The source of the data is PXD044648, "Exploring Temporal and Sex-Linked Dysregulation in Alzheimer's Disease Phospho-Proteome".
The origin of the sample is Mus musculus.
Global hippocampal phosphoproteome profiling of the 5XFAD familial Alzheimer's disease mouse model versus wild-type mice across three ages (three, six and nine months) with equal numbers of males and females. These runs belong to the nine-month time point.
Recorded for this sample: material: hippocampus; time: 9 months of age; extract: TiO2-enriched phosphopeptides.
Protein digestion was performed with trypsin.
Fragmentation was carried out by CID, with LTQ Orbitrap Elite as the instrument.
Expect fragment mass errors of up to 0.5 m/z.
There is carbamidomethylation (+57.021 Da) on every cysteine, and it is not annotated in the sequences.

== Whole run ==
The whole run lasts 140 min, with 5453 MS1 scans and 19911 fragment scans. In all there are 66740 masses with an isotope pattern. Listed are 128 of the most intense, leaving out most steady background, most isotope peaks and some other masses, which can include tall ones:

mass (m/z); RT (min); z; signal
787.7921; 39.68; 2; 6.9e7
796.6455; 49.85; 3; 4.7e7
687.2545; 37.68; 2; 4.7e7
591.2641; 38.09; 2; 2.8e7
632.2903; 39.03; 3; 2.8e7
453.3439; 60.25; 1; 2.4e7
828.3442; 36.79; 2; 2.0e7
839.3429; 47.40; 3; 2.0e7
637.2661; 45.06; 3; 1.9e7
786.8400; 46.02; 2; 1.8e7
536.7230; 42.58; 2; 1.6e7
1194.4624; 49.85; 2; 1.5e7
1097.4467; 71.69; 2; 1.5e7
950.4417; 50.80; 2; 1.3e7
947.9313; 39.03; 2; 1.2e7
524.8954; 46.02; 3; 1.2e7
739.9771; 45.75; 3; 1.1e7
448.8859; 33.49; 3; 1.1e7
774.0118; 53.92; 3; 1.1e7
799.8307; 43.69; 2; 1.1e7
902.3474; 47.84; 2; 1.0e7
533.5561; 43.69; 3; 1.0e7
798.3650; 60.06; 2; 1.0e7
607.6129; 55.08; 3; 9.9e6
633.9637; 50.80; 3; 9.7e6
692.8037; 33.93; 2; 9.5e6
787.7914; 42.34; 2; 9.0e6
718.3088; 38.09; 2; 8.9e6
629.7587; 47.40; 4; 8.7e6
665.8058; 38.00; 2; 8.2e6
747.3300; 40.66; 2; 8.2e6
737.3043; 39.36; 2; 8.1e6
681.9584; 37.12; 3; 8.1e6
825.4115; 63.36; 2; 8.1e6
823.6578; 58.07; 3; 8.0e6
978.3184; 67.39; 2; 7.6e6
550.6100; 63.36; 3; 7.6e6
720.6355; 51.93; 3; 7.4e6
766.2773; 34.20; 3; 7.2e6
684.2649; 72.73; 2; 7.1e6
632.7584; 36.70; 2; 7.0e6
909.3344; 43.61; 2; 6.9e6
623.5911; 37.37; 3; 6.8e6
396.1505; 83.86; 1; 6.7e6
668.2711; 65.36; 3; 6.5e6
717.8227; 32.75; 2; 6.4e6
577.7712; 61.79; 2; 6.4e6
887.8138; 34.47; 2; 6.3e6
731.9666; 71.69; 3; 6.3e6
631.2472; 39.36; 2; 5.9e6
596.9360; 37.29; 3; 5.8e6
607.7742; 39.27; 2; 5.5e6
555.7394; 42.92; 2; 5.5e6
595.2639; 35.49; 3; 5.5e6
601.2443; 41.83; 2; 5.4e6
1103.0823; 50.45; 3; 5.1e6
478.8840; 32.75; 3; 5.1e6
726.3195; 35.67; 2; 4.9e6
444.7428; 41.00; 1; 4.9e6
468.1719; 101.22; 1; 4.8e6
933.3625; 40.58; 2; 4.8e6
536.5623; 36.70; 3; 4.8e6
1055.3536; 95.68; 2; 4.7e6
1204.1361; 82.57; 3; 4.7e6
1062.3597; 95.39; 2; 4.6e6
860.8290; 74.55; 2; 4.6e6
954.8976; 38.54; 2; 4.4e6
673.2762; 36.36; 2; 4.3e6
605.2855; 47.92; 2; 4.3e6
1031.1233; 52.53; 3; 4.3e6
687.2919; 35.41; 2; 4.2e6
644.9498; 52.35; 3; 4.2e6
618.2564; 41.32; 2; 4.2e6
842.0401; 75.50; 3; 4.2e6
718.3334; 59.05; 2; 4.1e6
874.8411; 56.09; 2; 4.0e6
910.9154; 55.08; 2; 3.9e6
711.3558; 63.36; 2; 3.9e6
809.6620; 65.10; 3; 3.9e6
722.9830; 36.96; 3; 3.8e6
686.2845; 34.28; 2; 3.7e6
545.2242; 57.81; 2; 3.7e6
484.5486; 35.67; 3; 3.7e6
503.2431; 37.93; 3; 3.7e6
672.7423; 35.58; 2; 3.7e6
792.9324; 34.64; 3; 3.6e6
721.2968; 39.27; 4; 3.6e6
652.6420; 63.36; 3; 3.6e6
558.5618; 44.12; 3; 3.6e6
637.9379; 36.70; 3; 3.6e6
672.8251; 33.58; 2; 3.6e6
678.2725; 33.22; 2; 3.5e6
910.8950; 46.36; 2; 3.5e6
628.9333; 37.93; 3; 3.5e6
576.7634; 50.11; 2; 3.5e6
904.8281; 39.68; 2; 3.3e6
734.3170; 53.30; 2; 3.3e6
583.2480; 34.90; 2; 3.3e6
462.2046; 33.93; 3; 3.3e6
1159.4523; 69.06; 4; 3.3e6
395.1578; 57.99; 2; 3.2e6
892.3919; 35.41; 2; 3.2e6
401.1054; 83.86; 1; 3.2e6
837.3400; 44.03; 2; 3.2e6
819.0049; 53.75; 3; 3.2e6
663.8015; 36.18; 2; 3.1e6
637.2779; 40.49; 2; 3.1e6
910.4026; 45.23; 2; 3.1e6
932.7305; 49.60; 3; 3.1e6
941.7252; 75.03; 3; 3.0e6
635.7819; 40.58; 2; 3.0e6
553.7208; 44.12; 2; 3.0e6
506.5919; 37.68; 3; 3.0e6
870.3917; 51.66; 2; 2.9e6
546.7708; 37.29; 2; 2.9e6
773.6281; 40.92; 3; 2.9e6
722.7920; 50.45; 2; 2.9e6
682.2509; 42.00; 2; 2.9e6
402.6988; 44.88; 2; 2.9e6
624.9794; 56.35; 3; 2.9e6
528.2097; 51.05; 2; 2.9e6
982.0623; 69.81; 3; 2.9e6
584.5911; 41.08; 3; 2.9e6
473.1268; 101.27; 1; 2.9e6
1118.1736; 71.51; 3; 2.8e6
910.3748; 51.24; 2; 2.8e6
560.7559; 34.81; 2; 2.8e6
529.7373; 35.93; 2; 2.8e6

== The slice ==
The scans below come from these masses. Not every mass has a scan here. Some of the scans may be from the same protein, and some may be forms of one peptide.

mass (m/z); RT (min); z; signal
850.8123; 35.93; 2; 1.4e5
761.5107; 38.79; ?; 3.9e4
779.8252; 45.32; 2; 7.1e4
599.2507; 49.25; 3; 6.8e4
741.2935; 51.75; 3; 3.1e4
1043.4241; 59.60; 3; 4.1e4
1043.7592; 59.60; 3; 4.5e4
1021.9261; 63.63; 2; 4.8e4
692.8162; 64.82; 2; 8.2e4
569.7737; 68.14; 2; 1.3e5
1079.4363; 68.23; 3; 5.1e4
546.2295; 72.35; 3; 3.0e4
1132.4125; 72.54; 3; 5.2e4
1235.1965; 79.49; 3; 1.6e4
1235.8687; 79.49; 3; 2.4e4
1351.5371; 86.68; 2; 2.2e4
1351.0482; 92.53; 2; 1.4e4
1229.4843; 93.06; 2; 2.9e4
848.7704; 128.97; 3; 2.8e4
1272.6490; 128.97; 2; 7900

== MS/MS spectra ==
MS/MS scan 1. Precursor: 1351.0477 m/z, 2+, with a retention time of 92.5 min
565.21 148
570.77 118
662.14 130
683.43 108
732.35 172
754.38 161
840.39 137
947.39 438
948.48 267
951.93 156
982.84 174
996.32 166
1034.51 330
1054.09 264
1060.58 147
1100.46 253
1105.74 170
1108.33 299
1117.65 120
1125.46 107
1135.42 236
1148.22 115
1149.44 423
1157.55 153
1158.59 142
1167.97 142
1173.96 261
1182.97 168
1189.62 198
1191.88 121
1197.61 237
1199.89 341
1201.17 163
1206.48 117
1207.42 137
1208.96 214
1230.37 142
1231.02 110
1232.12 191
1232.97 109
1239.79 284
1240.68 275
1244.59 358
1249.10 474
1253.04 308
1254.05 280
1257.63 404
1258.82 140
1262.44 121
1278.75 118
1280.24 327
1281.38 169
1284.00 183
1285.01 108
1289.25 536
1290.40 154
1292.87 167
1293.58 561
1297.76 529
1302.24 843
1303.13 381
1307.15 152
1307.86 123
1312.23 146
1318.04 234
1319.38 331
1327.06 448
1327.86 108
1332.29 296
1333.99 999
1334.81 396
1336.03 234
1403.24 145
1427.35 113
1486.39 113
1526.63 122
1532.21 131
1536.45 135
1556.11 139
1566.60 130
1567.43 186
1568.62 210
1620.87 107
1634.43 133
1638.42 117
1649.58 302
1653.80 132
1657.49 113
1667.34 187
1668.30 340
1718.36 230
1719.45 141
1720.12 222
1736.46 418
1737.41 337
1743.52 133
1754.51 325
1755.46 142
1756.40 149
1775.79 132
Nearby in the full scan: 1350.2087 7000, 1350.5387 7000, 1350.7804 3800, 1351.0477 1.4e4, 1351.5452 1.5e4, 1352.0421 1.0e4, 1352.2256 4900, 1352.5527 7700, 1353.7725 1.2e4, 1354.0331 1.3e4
Peak assignments:
* 947.39 = y9
* 1034.51 = y10 +S
* 1135.42 = y11 +T
* 1206.48 = y12 +A
* 1293.58 = y23(2+)
* 1566.60 = b13
* 1667.34 = b14 +T
* 1754.51 = b15 +S
* 1620.87 = y16-H3PO4
* 1244.59 = y23-H3PO4(2+)
* 1262.44 = b10-NH3
* 1649.58 = b14-H2O
* 1736.46 = b15-H2O
* 1257.63 = b23-H3PO4(2+)
* 1302.24 = p-H3PO4(2+)
* 948.48 = y9+i
* 1737.41 = b15-H2O+i
* 1755.46 = b15+i
Peptide call: DKEET(+79.97)EGNES(+79.97)SEATSPVNAIYSLA (confidence 45%); DKEETEGNES(+79.97)S(+79.97)EATSPVNAIYSLA (confidence 25%); DKEET(+79.97)EGNESS(+79.97)EATSPVNAIYSLA (confidence 15%)
Positional isomers that this scan does not fully resolve.
From: Neurofascin (Nfasc, Q810U3)

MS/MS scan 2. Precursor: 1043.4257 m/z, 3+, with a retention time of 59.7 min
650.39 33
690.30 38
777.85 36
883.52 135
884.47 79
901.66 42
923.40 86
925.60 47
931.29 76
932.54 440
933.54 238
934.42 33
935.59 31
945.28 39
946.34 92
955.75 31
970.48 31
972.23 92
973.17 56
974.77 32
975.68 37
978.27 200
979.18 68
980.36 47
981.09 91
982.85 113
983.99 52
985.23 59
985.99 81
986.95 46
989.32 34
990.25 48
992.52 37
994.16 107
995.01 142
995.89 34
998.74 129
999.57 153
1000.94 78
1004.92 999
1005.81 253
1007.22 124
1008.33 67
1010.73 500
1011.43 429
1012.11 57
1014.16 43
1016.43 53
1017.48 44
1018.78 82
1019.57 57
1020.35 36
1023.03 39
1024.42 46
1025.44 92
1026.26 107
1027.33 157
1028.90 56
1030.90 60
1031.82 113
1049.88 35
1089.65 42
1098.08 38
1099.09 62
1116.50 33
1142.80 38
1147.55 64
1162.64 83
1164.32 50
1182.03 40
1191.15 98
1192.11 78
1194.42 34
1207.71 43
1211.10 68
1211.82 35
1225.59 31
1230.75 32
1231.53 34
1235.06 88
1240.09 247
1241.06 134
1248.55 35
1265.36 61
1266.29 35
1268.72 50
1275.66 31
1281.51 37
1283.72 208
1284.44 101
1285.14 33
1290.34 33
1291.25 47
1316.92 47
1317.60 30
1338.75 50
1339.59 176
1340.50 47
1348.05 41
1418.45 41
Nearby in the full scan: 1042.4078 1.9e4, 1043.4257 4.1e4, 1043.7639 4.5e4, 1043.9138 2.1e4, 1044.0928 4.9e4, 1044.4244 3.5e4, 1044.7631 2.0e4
Peak assignments:
* 932.54 = y16(2+)
* 982.85 = y17(2+) +T
* 1240.09 = y22(2+)
* 1283.72 = y23(2+) +S
* 981.09 = y26(3+) +FVQ
* 923.40 = y16-H2O(2+)
* 1010.73 = p-H3PO4(3+)
Peptide call: STFVQSPADACTPPDTSS(+79.97)ASEDEGS(+79.97)LRR (confidence 15%); STFVQSPADACTPPDTS(+79.97)SASEDEGS(+79.97)LRR (confidence 15%); STFVQSPADACTPPDTSSAS(+79.97)EDEGS(+79.97)LRR (confidence 10%); STFVQSPADACTPPDT(+79.97)SSASEDEGS(+79.97)LRR (confidence 10%)
Positional isomers that this scan does not fully resolve.
From: Disco-interacting protein 2 homolog B (Dip2b, Q3UH60), if the peptide is right

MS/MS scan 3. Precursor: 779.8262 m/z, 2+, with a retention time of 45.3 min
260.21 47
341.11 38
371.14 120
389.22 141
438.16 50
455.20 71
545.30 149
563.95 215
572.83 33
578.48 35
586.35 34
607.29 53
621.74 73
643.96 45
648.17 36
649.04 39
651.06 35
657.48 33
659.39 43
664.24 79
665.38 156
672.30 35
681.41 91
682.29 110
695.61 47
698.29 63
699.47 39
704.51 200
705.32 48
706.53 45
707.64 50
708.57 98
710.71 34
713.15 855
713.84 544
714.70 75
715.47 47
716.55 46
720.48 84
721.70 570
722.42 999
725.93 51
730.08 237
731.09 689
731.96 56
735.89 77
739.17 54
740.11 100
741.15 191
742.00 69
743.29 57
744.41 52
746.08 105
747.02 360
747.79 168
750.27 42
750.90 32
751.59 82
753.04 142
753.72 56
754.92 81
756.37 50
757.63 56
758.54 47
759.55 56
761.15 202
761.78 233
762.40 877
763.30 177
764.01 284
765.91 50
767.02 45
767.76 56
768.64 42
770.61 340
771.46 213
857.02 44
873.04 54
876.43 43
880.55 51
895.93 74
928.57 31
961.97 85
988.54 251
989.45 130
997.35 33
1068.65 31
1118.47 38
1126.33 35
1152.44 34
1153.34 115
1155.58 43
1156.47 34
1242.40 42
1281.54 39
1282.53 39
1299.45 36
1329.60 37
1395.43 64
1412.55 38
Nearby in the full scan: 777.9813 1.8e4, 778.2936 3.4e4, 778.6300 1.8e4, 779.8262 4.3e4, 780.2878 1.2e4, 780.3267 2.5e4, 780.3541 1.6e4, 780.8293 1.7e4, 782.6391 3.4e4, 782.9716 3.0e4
Peak assignments:
* 260.21 = y2 +IK
* 389.22 = y3 +E
* 545.30 = y5 +GV
* 762.40 = y7 +GC
* 988.54 = y9 +PE
* 1155.58 = y10 +S(+79.97)
* 1242.40 = y11 +S
* 1329.60 = y12 +S
* 665.38 = y12(2+)
* 1299.45 = b12
* 371.14 = y3-H2O
* 651.06 = b6-NH3
* 756.37 = b8-H3PO4
* 997.35 = b9-NH3
* 1152.44 = b11-H2O
* 1153.34 = b11-NH3
* 1281.54 = b12-H2O
* 1395.43 = b13-NH3
* 731.09 = p-H3PO4(2+)
* 770.61 = p-H2O(2+)
* 763.30 = y7+i
* 989.45 = y9+i
* 1156.47 = y10+i
Peptide call: QTSSS(+79.97)PEGCGVEIK (confidence 90%); QTSS(+79.97)SPEGCGVEIK (confidence 5%)
Positional isomers that this scan does not fully resolve.
From: DNA repair endonuclease XPF (Ercc4, Q9QZD4)

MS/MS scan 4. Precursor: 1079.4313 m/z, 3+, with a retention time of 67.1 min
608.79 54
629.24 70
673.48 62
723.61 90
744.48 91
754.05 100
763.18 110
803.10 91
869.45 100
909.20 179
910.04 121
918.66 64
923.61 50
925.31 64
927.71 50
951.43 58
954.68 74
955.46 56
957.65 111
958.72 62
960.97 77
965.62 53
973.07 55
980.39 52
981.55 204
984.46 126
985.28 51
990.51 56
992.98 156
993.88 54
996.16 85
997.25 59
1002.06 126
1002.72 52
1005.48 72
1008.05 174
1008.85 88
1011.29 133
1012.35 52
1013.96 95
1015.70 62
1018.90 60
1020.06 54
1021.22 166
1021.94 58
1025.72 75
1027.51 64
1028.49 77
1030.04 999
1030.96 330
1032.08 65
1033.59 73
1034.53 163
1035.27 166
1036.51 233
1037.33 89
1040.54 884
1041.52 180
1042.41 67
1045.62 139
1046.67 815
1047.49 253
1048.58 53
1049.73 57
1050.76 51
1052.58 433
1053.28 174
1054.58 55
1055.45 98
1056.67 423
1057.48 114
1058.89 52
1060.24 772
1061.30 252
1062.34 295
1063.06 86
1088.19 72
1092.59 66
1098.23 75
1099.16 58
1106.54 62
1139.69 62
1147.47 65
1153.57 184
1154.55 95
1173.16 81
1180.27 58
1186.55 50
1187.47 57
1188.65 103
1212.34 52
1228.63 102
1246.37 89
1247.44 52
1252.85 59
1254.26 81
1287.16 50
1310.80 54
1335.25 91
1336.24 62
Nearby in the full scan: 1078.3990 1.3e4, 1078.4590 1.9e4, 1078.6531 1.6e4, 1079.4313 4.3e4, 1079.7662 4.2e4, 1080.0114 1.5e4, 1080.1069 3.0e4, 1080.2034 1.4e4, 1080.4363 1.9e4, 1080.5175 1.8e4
Peak assignments:
* 803.10 = y14(2+)
* 981.55 = y17(2+) +DNK
* 1228.63 = y21(2+)
* 1013.96 = b18(2+)
* 1046.67 = p-H3PO4(3+)
Peptide call: EEDGSFDYSDEDNKPLQGS(+79.97)QTS(+79.97)LDGTIK picked at isotope +1 (confidence 20%); EEDGSFDYSDEDNKPLQGS(+79.97)QT(+79.97)SLDGTIK picked at isotope +1 (confidence 5%); EEDGSFDYSDEDNKPLQGS(+79.97)QTSLDGT(+79.97)IK picked at isotope +1 (confidence 5%)
Positional isomers that this scan does not fully resolve.
From: Neurofascin (Nfasc, Q810U3), if the peptide is right

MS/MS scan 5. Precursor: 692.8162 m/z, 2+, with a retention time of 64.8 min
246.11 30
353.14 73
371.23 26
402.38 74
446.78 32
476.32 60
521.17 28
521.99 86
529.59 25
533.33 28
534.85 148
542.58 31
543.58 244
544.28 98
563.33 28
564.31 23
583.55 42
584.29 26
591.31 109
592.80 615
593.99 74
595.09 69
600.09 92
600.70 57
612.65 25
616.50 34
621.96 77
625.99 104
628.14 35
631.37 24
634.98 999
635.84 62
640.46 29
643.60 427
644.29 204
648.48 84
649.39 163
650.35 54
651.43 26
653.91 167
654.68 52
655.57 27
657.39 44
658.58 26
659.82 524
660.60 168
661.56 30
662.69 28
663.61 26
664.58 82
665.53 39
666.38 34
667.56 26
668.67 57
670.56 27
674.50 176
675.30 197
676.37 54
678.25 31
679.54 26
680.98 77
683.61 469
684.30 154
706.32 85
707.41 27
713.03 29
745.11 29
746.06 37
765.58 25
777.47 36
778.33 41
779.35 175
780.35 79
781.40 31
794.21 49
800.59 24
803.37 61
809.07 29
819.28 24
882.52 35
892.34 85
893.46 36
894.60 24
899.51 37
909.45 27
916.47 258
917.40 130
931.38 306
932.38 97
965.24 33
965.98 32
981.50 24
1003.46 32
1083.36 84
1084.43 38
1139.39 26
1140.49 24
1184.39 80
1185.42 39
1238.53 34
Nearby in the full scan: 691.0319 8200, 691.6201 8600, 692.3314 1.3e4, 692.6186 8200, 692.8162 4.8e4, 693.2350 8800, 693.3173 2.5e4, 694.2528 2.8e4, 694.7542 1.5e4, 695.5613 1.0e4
Peak assignments:
* 246.11 = y2 +VK
* 476.32 = y4 +TE
* 591.31 = y5 +D
* 706.32 = y6 +D
* 916.47 = y8 +PL
* 1083.36 = y9 +S(+79.97)
* 1184.39 = y10 +T
* 592.80 = y10(2+)
* 649.39 = y11(2+) +L
* 794.21 = b7
* 909.45 = b8 +D
* 1139.39 = b10 +TE
* 1238.53 = b11 +V
* 899.51 = y8-NH3
* 371.23 = b4-H3PO4
* 643.60 = p-H3PO4(2+)
* 683.61 = p-H2O(2+)
* 707.41 = y6+i
* 917.40 = y8+i
* 1084.43 = y9+i
* 1185.42 = y10+i
Peptide call: SLTS(+79.97)PLDDTEVK (confidence 85%); SLT(+79.97)SPLDDTEVK (confidence 15%)
Positional isomers that this scan does not fully resolve.
From: Vesicle-associated membrane protein-associated protein B (Vapb, Q9QY76)

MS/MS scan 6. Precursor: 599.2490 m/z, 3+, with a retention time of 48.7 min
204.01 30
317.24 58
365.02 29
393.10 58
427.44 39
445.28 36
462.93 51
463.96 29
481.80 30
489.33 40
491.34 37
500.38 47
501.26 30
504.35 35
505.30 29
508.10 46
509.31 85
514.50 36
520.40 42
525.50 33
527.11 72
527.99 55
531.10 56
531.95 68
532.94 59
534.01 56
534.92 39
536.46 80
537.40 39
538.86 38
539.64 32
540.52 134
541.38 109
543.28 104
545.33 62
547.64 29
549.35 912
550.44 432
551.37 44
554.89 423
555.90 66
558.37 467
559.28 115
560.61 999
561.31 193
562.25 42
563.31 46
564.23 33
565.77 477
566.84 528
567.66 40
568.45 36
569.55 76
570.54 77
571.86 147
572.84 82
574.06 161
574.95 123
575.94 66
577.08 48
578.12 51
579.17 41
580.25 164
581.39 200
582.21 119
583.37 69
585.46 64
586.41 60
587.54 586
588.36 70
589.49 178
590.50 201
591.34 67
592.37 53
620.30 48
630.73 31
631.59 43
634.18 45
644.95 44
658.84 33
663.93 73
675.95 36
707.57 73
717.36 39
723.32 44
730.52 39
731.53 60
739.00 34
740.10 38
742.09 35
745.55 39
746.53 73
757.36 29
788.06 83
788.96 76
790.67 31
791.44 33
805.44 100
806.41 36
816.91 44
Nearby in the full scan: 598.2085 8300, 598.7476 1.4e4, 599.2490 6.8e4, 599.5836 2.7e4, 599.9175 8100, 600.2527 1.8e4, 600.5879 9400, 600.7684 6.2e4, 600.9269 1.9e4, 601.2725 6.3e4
Peak assignments:
* 317.24 = y3 +IGK
* 445.28 = y4 +Q
* 788.06 = b13-H2O(2+)
* 566.84 = p-H3PO4(3+)
Peptide call: QSS(+79.97)SSRDDNM(+15.99)FQIGK (confidence 60%); QS(+79.97)SSSRDDNM(+15.99)FQIGK (confidence 25%)
Positional isomers that this scan does not fully resolve.
From: Activated RNA polymerase II transcriptional coactivator p15 (Sub1, P11031)

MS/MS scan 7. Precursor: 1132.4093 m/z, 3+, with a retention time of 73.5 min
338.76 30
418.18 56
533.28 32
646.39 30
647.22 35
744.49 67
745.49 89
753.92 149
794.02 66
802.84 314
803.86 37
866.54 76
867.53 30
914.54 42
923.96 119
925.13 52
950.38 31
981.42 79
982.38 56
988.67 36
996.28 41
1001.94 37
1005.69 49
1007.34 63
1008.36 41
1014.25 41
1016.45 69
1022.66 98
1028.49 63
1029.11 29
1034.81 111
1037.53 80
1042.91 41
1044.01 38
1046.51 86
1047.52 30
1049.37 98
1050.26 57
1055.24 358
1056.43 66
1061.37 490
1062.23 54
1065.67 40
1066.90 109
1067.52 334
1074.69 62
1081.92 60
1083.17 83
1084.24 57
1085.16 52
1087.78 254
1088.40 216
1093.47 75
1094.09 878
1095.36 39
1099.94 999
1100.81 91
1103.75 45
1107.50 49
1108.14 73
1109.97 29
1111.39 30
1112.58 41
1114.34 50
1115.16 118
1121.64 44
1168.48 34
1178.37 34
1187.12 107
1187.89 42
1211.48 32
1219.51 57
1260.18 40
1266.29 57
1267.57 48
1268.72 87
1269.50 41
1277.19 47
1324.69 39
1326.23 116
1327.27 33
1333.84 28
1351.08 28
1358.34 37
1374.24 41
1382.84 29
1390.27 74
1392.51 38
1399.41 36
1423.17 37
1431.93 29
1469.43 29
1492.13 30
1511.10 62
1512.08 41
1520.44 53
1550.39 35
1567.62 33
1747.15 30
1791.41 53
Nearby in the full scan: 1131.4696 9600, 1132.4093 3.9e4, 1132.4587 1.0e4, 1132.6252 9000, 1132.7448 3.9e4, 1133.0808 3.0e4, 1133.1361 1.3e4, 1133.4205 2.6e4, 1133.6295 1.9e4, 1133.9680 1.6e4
Peak assignments:
* 418.18 = y4
* 533.28 = y5 +D
* 646.39 = y6 +L
* 914.54 = y8 +TS(+79.97)
* 802.84 = y14(2+)
* 923.96 = y16(2+) +NK
* 981.42 = y17(2+) +D
* 1187.12 = y20(2+) +S(+79.97)DE
* 1268.72 = y21(2+) +Y
* 1326.23 = y22(2+) +D
* 1791.41 = b14
* 1094.09 = b18(2+)
* 1431.93 = b23(2+)
* 1111.39 = y10-H3PO4
* 753.92 = y14-H3PO4(2+)
* 1219.51 = y21-H3PO4(2+)
* 647.22 = b6-H3PO4
* 1016.45 = b17-H3PO4(2+)
* 745.49 = b6 or y13-H2O(2+)
* 1099.94 = p-H3PO4(3+)
Peptide call: EEDGS(+79.97)FDYS(+79.97)DEDNKPLQGS(+79.97)QTS(+79.97)LDGTIK (confidence 40%); EEDGS(+79.97)FDYS(+79.97)DEDNKPLQGS(+79.97)QT(+79.97)SLDGTIK (confidence 30%); EEDGS(+79.97)FDYS(+79.97)DEDNKPLQGSQT(+79.97)S(+79.97)LDGTIK (confidence 15%)
Positional isomers that this scan does not fully resolve.
From: Neurofascin (Nfasc, Q810U3)

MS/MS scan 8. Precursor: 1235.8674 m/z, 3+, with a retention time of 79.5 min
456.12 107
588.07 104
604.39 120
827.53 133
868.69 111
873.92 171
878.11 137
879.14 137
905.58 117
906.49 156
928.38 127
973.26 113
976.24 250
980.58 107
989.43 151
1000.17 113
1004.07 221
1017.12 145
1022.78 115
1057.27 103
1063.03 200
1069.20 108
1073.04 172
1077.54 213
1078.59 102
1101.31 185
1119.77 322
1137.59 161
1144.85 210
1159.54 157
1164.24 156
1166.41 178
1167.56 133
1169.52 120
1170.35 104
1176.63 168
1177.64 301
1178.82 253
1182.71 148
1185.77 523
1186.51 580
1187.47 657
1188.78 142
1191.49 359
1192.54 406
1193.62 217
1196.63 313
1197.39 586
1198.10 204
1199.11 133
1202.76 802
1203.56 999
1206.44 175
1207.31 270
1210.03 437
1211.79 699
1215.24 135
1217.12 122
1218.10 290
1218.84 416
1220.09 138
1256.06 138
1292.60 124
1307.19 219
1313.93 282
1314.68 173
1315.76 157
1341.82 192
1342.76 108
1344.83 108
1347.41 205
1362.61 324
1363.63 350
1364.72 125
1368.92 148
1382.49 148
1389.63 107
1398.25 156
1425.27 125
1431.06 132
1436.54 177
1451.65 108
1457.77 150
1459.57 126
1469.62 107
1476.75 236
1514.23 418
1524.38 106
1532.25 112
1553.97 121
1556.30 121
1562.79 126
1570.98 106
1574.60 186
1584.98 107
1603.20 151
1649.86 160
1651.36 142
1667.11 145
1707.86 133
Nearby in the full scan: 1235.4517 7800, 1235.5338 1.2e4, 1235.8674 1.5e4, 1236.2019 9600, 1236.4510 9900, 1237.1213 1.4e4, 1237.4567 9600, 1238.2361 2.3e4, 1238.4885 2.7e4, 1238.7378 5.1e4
Peak assignments:
* 604.39 = y6
* 905.58 = y9 +STI
* 1077.54 = y11 +TA
* 1192.54 = y12 +D
* 1017.12 = y20(2+)
* 1187.47 = y23(2+) +PED
* 1362.61 = y26(2+) +PRP
* 879.14 = b9
* 1202.76 = p-H3PO4(3+)
* 1078.59 = y11+i
* 1193.62 = y12+i
Peptide call: SADECDGGSTPRPPEDSLS(+79.97)GDSDVDTASTISLLSGK picked at isotope +2 (confidence 50%); SADECDGGSTPRPPEDS(+79.97)LSGDSDVDTASTISLLSGK picked at isotope +2 (confidence 30%); SADECDGGSTPRPPEDSLSGDS(+79.97)DVDTASTISLLSGK picked at isotope +2 (confidence 15%)
Positional isomers that this scan does not fully resolve.
From: Centrosomal protein of 170 kDa protein B (Cep170b, Q80U49)

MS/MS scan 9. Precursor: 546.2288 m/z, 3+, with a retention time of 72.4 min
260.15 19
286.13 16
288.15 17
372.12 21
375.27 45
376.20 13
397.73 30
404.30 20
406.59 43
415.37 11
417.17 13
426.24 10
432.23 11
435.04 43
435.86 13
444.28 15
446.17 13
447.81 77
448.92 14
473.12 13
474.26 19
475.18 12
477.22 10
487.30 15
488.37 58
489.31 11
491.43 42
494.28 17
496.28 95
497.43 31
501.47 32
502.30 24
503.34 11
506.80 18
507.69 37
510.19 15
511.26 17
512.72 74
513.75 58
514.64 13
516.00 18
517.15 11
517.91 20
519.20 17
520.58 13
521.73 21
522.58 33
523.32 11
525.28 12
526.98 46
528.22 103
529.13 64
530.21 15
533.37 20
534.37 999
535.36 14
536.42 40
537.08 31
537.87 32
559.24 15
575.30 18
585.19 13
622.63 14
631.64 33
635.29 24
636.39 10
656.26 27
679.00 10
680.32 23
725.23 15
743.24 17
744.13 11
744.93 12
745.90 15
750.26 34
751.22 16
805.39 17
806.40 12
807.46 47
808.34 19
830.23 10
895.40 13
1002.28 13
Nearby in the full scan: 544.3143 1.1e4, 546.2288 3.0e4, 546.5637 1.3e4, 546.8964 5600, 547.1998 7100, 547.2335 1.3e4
Peak assignments:
* 375.27 = y3 +DLK
* 488.37 = y4 +L
* 807.46 = y7 +GDF
* 404.30 = y7(2+)
* 447.81 = y8(2+) +S
* 491.43 = y9(2+) +S
* 526.98 = y10(2+) +A
* 656.26 = b6
* 372.12 = b7(2+) +S
* 680.32 = b13-H2O(2+)
* 376.20 = y3+i
* 489.31 = y4+i
* 808.34 = y7+i
Peptide call: S(+79.97)NSSEASSGDFLDLK (confidence 40%); SNS(+79.97)SEASSGDFLDLK (confidence 30%); SNSS(+79.97)EASSGDFLDLK (confidence 20%)
Positional isomers that this scan does not fully resolve.
From: Jupiter microtubule associated homolog 1 (Jpt1, P97825)

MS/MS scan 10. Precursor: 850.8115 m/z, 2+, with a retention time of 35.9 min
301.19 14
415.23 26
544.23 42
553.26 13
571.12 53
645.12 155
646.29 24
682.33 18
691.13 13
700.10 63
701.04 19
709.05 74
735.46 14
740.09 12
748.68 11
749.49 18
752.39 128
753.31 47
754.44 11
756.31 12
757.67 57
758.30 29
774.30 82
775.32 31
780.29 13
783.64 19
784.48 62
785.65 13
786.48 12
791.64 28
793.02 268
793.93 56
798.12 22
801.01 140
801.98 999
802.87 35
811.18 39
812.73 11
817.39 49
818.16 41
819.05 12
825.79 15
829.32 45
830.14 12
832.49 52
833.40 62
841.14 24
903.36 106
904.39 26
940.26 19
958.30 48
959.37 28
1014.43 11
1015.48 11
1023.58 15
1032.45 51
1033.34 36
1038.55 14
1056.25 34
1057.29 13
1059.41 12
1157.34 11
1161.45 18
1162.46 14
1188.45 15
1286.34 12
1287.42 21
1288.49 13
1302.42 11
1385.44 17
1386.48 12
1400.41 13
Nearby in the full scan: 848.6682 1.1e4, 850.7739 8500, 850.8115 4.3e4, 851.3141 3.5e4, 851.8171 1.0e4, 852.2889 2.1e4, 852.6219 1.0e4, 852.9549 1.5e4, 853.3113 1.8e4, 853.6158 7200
Peak assignments:
* 415.23 = y4
* 544.23 = y5 +E
* 645.12 = y6 +T
* 774.30 = y7 +E
* 903.36 = y8 +E
* 1032.45 = y9 +E
* 757.67 = y13(2+)
* 798.12 = b7
* 1056.25 = b9 +EE
* 1287.42 = y12-H3PO4
* 571.12 = b6-H3PO4
* 700.10 = b7-H3PO4
* 829.32 = b8-H3PO4
* 958.30 = b9-H3PO4
* 1059.41 = b10-H3PO4
* 1188.45 = b11-H3PO4
* 1302.42 = b12-H3PO4
* 801.98 = p-H3PO4(2+)
* 646.29 = y6+i
* 701.04 = b7-H3PO4+i
* 775.32 = y7+i
* 830.14 = b8-H3PO4+i
* 904.39 = y8+i
* 959.37 = b9-H3PO4+i
* 1033.34 = y9+i
* 1057.29 = b9+i
* 1288.49 = y12-H3PO4+i
Peptide call: GEEGS(+79.97)EEEETENGPK (confidence 99%)
From: RNA polymerase-associated protein CTR9 homolog (Ctr9, Q62018)

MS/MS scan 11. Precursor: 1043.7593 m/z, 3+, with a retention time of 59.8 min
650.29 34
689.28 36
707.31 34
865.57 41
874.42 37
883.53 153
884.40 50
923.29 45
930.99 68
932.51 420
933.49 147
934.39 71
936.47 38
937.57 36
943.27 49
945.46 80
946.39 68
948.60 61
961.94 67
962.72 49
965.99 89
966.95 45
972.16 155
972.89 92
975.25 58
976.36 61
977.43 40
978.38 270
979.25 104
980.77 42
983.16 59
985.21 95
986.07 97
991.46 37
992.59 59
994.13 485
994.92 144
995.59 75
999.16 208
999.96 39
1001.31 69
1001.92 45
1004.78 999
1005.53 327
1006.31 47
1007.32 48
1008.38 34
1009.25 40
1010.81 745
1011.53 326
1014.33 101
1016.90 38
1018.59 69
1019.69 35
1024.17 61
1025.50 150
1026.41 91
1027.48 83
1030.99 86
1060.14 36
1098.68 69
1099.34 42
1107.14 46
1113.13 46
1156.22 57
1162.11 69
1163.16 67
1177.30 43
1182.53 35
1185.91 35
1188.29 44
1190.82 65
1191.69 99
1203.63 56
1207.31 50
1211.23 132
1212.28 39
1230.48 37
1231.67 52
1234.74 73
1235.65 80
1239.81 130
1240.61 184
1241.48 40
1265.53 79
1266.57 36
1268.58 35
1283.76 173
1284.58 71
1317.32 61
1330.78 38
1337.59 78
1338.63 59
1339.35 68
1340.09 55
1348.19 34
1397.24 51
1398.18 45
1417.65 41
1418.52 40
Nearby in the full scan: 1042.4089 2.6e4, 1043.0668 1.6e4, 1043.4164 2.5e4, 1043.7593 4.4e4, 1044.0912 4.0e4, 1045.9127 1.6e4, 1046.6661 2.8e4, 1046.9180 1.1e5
Peak assignments:
* 932.51 = y16(2+)
* 1191.69 = y21(2+)
* 1239.81 = y22(2+) +P
* 1283.76 = y23(2+) +S
* 1265.53 = b12
* 1268.58 = y11-H3PO4
* 883.53 = y16-H3PO4(2+)
* 1010.81 = p-H3PO4(3+)
* 1266.57 = b12+i
Peptide call: STFVQSPADACTPPDTSS(+79.97)ASEDEGS(+79.97)LRR picked at isotope +1 (confidence 15%); STFVQSPADACTPPDTS(+79.97)SASEDEGS(+79.97)LRR picked at isotope +1 (confidence 15%); STFVQSPADACTPPDTSSAS(+79.97)EDEGS(+79.97)LRR picked at isotope +1 (confidence 10%); STFVQSPADACTPPDTSS(+79.97)AS(+79.97)EDEGSLRR picked at isotope +1 (confidence 10%)
Positional isomers that this scan does not fully resolve.
From: Disco-interacting protein 2 homolog B (Dip2b, Q3UH60), if the peptide is right

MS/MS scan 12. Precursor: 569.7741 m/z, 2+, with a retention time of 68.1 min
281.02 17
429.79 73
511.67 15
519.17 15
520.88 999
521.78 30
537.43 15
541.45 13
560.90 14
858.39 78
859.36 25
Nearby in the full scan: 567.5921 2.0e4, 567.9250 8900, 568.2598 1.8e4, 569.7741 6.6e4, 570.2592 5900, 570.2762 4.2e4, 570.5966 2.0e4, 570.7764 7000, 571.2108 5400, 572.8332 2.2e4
Peak assignments:
* 858.39 = y8
* 429.79 = y8(2+)
* 281.02 = b2 +S(+79.97)L
* 520.88 = p-H3PO4(2+)
* 859.36 = y8+i
Peptide call: S(+79.97)LPEIDGLSK (confidence 60%)
From: Calcium-dependent secretion activator 1 (Cadps, Q80TJ1) (or a close relative), if the peptide is right

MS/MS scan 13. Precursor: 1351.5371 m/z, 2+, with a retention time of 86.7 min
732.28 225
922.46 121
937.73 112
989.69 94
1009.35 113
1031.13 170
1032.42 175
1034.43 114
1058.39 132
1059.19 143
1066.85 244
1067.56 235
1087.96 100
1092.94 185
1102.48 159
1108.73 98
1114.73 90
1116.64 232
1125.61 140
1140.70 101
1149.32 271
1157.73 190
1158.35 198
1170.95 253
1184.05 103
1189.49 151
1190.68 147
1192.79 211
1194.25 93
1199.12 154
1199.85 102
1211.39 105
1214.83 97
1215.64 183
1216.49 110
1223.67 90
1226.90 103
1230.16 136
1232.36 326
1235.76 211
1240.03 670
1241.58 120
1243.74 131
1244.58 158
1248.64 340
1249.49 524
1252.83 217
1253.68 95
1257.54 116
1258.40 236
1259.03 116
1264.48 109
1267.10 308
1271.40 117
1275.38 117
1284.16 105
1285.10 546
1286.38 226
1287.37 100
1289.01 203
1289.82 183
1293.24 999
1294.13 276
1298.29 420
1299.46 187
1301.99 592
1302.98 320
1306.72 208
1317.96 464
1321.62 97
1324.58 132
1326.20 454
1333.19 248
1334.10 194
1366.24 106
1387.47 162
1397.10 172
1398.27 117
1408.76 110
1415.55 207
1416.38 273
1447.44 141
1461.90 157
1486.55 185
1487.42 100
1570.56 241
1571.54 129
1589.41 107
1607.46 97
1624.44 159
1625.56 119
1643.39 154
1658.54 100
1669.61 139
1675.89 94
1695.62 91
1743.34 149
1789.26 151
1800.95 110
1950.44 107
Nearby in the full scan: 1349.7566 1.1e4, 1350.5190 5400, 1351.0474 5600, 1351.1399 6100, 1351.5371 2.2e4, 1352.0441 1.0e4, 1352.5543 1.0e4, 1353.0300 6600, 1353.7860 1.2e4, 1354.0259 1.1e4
Peak assignments:
* 1034.43 = y10
* 1215.64 = y11 +T(+79.97)
* 1286.38 = y12 +A
* 1415.55 = y13 +E
* 1669.61 = y15 +S(+79.97)S
* 732.28 = b6
* 1416.38 = b12
* 1285.10 = y23-H2O(2+)
* 1102.48 = b10-H3PO4
* 1189.49 = b11-H3PO4
* 1570.56 = b14-H3PO4
* 1216.49 = y11+i
Peptide call: DKEETEGN(+0.98)ES(+79.97)SEAT(+79.97)SPVNAIYSLA (confidence 15%); DKEETEGNES(+79.97)SEAT(+79.97)SPVN(+0.98)AIYSLA (confidence 10%); DKEETEGNES(+79.97)SEATS(+79.97)PVNAIYSLA picked at isotope +1 (confidence 10%); DKEETEGNESS(+79.97)EATS(+79.97)PVNAIYSLA picked at isotope +1 (confidence 5%)
From: Neurofascin (Nfasc, Q810U3), if the peptide is right

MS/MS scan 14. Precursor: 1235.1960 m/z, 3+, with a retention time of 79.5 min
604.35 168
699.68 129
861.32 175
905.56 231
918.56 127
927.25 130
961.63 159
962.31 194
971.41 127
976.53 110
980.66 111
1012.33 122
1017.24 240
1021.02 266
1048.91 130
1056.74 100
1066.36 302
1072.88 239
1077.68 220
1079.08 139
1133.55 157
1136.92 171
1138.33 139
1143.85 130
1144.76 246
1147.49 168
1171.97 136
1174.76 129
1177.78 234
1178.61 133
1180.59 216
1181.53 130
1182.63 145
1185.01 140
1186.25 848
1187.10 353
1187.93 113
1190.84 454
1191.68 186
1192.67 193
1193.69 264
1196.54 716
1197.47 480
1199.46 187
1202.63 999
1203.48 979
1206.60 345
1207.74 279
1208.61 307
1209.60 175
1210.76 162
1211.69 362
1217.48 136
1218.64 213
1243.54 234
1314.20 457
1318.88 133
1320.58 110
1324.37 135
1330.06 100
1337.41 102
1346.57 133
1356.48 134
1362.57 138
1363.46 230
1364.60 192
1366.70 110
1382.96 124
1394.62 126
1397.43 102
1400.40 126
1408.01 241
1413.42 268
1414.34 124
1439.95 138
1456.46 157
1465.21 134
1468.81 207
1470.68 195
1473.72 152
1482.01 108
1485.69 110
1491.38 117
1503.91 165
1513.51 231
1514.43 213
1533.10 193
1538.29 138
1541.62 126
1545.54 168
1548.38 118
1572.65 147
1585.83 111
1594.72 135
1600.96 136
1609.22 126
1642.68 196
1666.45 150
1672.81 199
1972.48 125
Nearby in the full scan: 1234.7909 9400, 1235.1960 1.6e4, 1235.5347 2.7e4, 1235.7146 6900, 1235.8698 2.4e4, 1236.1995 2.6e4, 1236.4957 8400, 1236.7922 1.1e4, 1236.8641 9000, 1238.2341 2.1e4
Peak assignments:
* 604.35 = y6
* 905.56 = y9 +STI
* 1077.68 = y11 +TA
* 1192.67 = y12 +D
* 1017.24 = y20(2+)
* 1362.57 = y26(2+)
* 1413.42 = y27(2+) +T
* 1400.40 = b27(2+)
* 861.32 = b9-H2O
* 962.31 = b10-H2O
* 1394.62 = b28-H3PO4(2+)
* 976.53 = y10 or b18(2+)
* 1206.60 = y35(3+) or b23(2+)
* 1314.20 = b25(2+) or y25(2+)
* 1202.63 = p-H3PO4(3+)
Peptide call: SADECDGGSTPRPPEDS(+79.97)LSGDSDVDTASTISLLSGK (confidence 40%); SADECDGGSTPRPPEDSLS(+79.97)GDSDVDTASTISLLSGK (confidence 25%); S(+79.97)ADECDGGSTPRPPEDSLSGDSDVDTASTISLLSGK (confidence 10%); SADECDGGST(+79.97)PRPPEDSLSGDSDVDTASTISLLSGK (confidence 10%)
Positional isomers that this scan does not fully resolve.
From: Centrosomal protein of 170 kDa protein B (Cep170b, Q80U49)

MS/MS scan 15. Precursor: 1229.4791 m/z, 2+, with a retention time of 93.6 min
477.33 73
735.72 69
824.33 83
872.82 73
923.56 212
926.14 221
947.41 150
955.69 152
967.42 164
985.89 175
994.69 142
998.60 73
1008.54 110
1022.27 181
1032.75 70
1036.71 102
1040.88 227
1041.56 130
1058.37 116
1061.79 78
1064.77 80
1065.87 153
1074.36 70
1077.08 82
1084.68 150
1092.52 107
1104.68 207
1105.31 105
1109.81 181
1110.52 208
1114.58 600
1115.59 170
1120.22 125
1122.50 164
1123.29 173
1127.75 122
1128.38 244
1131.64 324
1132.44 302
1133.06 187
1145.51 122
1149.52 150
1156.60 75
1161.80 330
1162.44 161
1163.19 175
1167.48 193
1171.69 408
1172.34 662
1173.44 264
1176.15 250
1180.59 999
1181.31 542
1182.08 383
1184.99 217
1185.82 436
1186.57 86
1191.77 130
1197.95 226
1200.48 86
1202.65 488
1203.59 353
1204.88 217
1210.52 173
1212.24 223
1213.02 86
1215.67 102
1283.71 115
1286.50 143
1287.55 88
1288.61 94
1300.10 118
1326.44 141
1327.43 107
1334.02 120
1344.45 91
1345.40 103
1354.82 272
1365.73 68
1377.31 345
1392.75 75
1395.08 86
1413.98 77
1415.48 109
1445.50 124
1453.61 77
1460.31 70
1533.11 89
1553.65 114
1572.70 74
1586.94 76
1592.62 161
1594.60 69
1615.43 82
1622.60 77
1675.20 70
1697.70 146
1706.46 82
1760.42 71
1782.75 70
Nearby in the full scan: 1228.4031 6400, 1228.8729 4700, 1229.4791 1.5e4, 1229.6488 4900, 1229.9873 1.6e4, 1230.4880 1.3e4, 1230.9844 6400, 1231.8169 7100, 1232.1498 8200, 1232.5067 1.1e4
Peak assignments:
* 947.41 = y9
* 1114.58 = y10 +S(+79.97)
* 1215.67 = y11 +T
* 1286.50 = y12 +A
* 1415.48 = y13 +E
* 1172.34 = b10
* 1344.45 = b12 +AT
* 1074.36 = b10-H3PO4
* 1145.51 = b11-H3PO4
* 1326.44 = b12-H2O
* 1180.59 = p-H3PO4(2+)
* 1115.59 = y10+i
* 1173.44 = b10+i
* 1287.55 = y12+i
Peptide call: EETEGNES(+79.97)SEATS(+79.97)PVNAIYSLA (confidence 25%); EET(+79.97)EGNESSEATS(+79.97)PVNAIYSLA (confidence 15%); EETEGNESS(+79.97)EATS(+79.97)PVNAIYSLA (confidence 10%); EETEGNESSEAT(+79.97)S(+79.97)PVNAIYSLA (confidence 5%)
Positional isomers that this scan does not fully resolve.
From: Neurofascin (Nfasc, Q810U3), if the peptide is right

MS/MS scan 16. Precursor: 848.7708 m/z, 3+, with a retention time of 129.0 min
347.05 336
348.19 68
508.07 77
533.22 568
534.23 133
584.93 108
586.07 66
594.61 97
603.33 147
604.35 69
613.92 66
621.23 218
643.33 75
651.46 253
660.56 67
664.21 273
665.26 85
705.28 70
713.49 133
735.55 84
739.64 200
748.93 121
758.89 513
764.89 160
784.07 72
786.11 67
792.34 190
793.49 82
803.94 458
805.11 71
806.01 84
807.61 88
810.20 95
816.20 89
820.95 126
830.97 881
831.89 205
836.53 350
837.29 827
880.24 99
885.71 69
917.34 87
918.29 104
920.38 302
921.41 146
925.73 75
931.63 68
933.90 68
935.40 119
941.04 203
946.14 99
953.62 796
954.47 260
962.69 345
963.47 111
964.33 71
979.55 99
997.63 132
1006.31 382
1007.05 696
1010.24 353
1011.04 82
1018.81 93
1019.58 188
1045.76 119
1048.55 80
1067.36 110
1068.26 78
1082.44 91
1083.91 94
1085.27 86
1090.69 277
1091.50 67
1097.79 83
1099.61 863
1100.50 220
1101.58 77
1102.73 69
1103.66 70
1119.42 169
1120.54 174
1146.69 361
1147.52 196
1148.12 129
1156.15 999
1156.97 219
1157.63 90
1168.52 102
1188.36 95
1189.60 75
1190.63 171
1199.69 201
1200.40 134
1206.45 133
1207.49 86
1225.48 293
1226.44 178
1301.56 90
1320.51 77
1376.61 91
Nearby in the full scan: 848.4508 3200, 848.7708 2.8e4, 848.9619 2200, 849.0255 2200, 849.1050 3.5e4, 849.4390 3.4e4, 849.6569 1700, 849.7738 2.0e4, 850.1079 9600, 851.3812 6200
Peak assignments:
* 347.05 = y3 +ISK
* 533.22 = y4 +W
* 664.21 = y5 +M
* 792.34 = y6 +Q
* 920.38 = y7 +Q
* 1067.36 = y8 +F
* 1168.52 = y9 +T
* 1225.48 = y10 +G
* 713.49 = y12(2+) +SL
* 748.93 = y13(2+) +A
* 933.90 = y17(2+)
* 962.69 = y18(2+) +G
* 508.07 = b4
* 621.23 = b5 +I
* 935.40 = b9
* 1048.55 = b10 +L
* 1119.42 = b11 +A
* 1206.45 = b12 +S
* 1376.61 = b14 +LG
* 941.04 = b18(2+)
* 1006.31 = b19(2+) +M
* 1099.61 = b20(2+) +W
* 1156.15 = b21(2+) +I
* 1199.69 = b22(2+) +S
* 1320.51 = y11-H2O
* 917.34 = b9-H2O
* 1301.56 = b13-H2O
* 803.94 = b16-H2O(2+)
* 534.23 = y4+i
* 665.26 = y5+i
* 793.49 = y6+i
* 921.41 = y7+i
* 1068.26 = y8+i
* 1226.44 = y10+i
Peptide call: FSSWIGGSILASLGTFQQMWISK (confidence 99%)
From: Actin-like protein 6A (Actl6a, Q9Z2N8)

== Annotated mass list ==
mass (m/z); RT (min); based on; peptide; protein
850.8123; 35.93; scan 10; GEEGS(+79.97)EEEETENGPK; Ctr9
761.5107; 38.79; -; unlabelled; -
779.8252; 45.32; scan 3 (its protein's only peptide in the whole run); QTSSS(+79.97)PEGCGVEIK (site uncertain); Ercc4 (rests on one peptide)
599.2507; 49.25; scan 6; QSS(+79.97)SSRDDNM(+15.99)FQIGK (site uncertain); Sub1
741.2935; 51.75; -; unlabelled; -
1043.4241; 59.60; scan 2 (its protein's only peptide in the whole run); STFVQSPADACTPPDTSS(+79.97)ASEDEGS(+79.97)LRR (only a guess); Dip2b, if the peptide is right (rests on one peptide)
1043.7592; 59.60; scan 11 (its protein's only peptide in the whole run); STFVQSPADACTPPDTSS(+79.97)ASEDEGS(+79.97)LRR picked at isotope +1 (only a guess); Dip2b, if the peptide is right (rests on one peptide)
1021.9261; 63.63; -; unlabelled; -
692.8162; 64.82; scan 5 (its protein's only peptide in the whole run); SLTS(+79.97)PLDDTEVK (site uncertain); Vapb (rests on one peptide)
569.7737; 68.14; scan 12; S(+79.97)LPEIDGLSK (uncertain); Cadps (or a close relative), if the peptide is right
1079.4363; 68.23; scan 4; EEDGSFDYSDEDNKPLQGS(+79.97)QTS(+79.97)LDGTIK picked at isotope +1 (only a guess); Nfasc, if the peptide is right
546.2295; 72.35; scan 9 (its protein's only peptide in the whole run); S(+79.97)NSSEASSGDFLDLK (site uncertain); Jpt1 (rests on one peptide)
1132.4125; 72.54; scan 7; EEDGS(+79.97)FDYS(+79.97)DEDNKPLQGS(+79.97)QTS(+79.97)LDGTIK (site uncertain); Nfasc
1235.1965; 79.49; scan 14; SADECDGGSTPRPPEDS(+79.97)LSGDSDVDTASTISLLSGK (site uncertain); Cep170b
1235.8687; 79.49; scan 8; SADECDGGSTPRPPEDSLS(+79.97)GDSDVDTASTISLLSGK picked at isotope +2 (site uncertain); Cep170b
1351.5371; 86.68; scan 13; DKEETEGN(+0.98)ES(+79.97)SEAT(+79.97)SPVNAIYSLA (only a guess); Nfasc, if the peptide is right
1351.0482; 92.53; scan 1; DKEET(+79.97)EGNES(+79.97)SEATSPVNAIYSLA (site uncertain); Nfasc
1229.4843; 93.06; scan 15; EETEGNES(+79.97)SEATS(+79.97)PVNAIYSLA (only a guess); Nfasc, if the peptide is right
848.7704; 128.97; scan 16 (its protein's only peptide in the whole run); FSSWIGGSILASLGTFQQMWISK; Actl6a (rests on one peptide)
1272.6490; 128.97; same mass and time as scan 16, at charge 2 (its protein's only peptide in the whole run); FSSWIGGSILASLGTFQQMWISK; Actl6a (rests on one peptide)

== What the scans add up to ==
- Scans 1 and 7: 2 peptides of Neurofascin (Nfasc, Q810U3). These scans cover residues 1156-1183 and 1217-1240 of its 1240 residues. Scans 4, 13 and 15 may belong here too.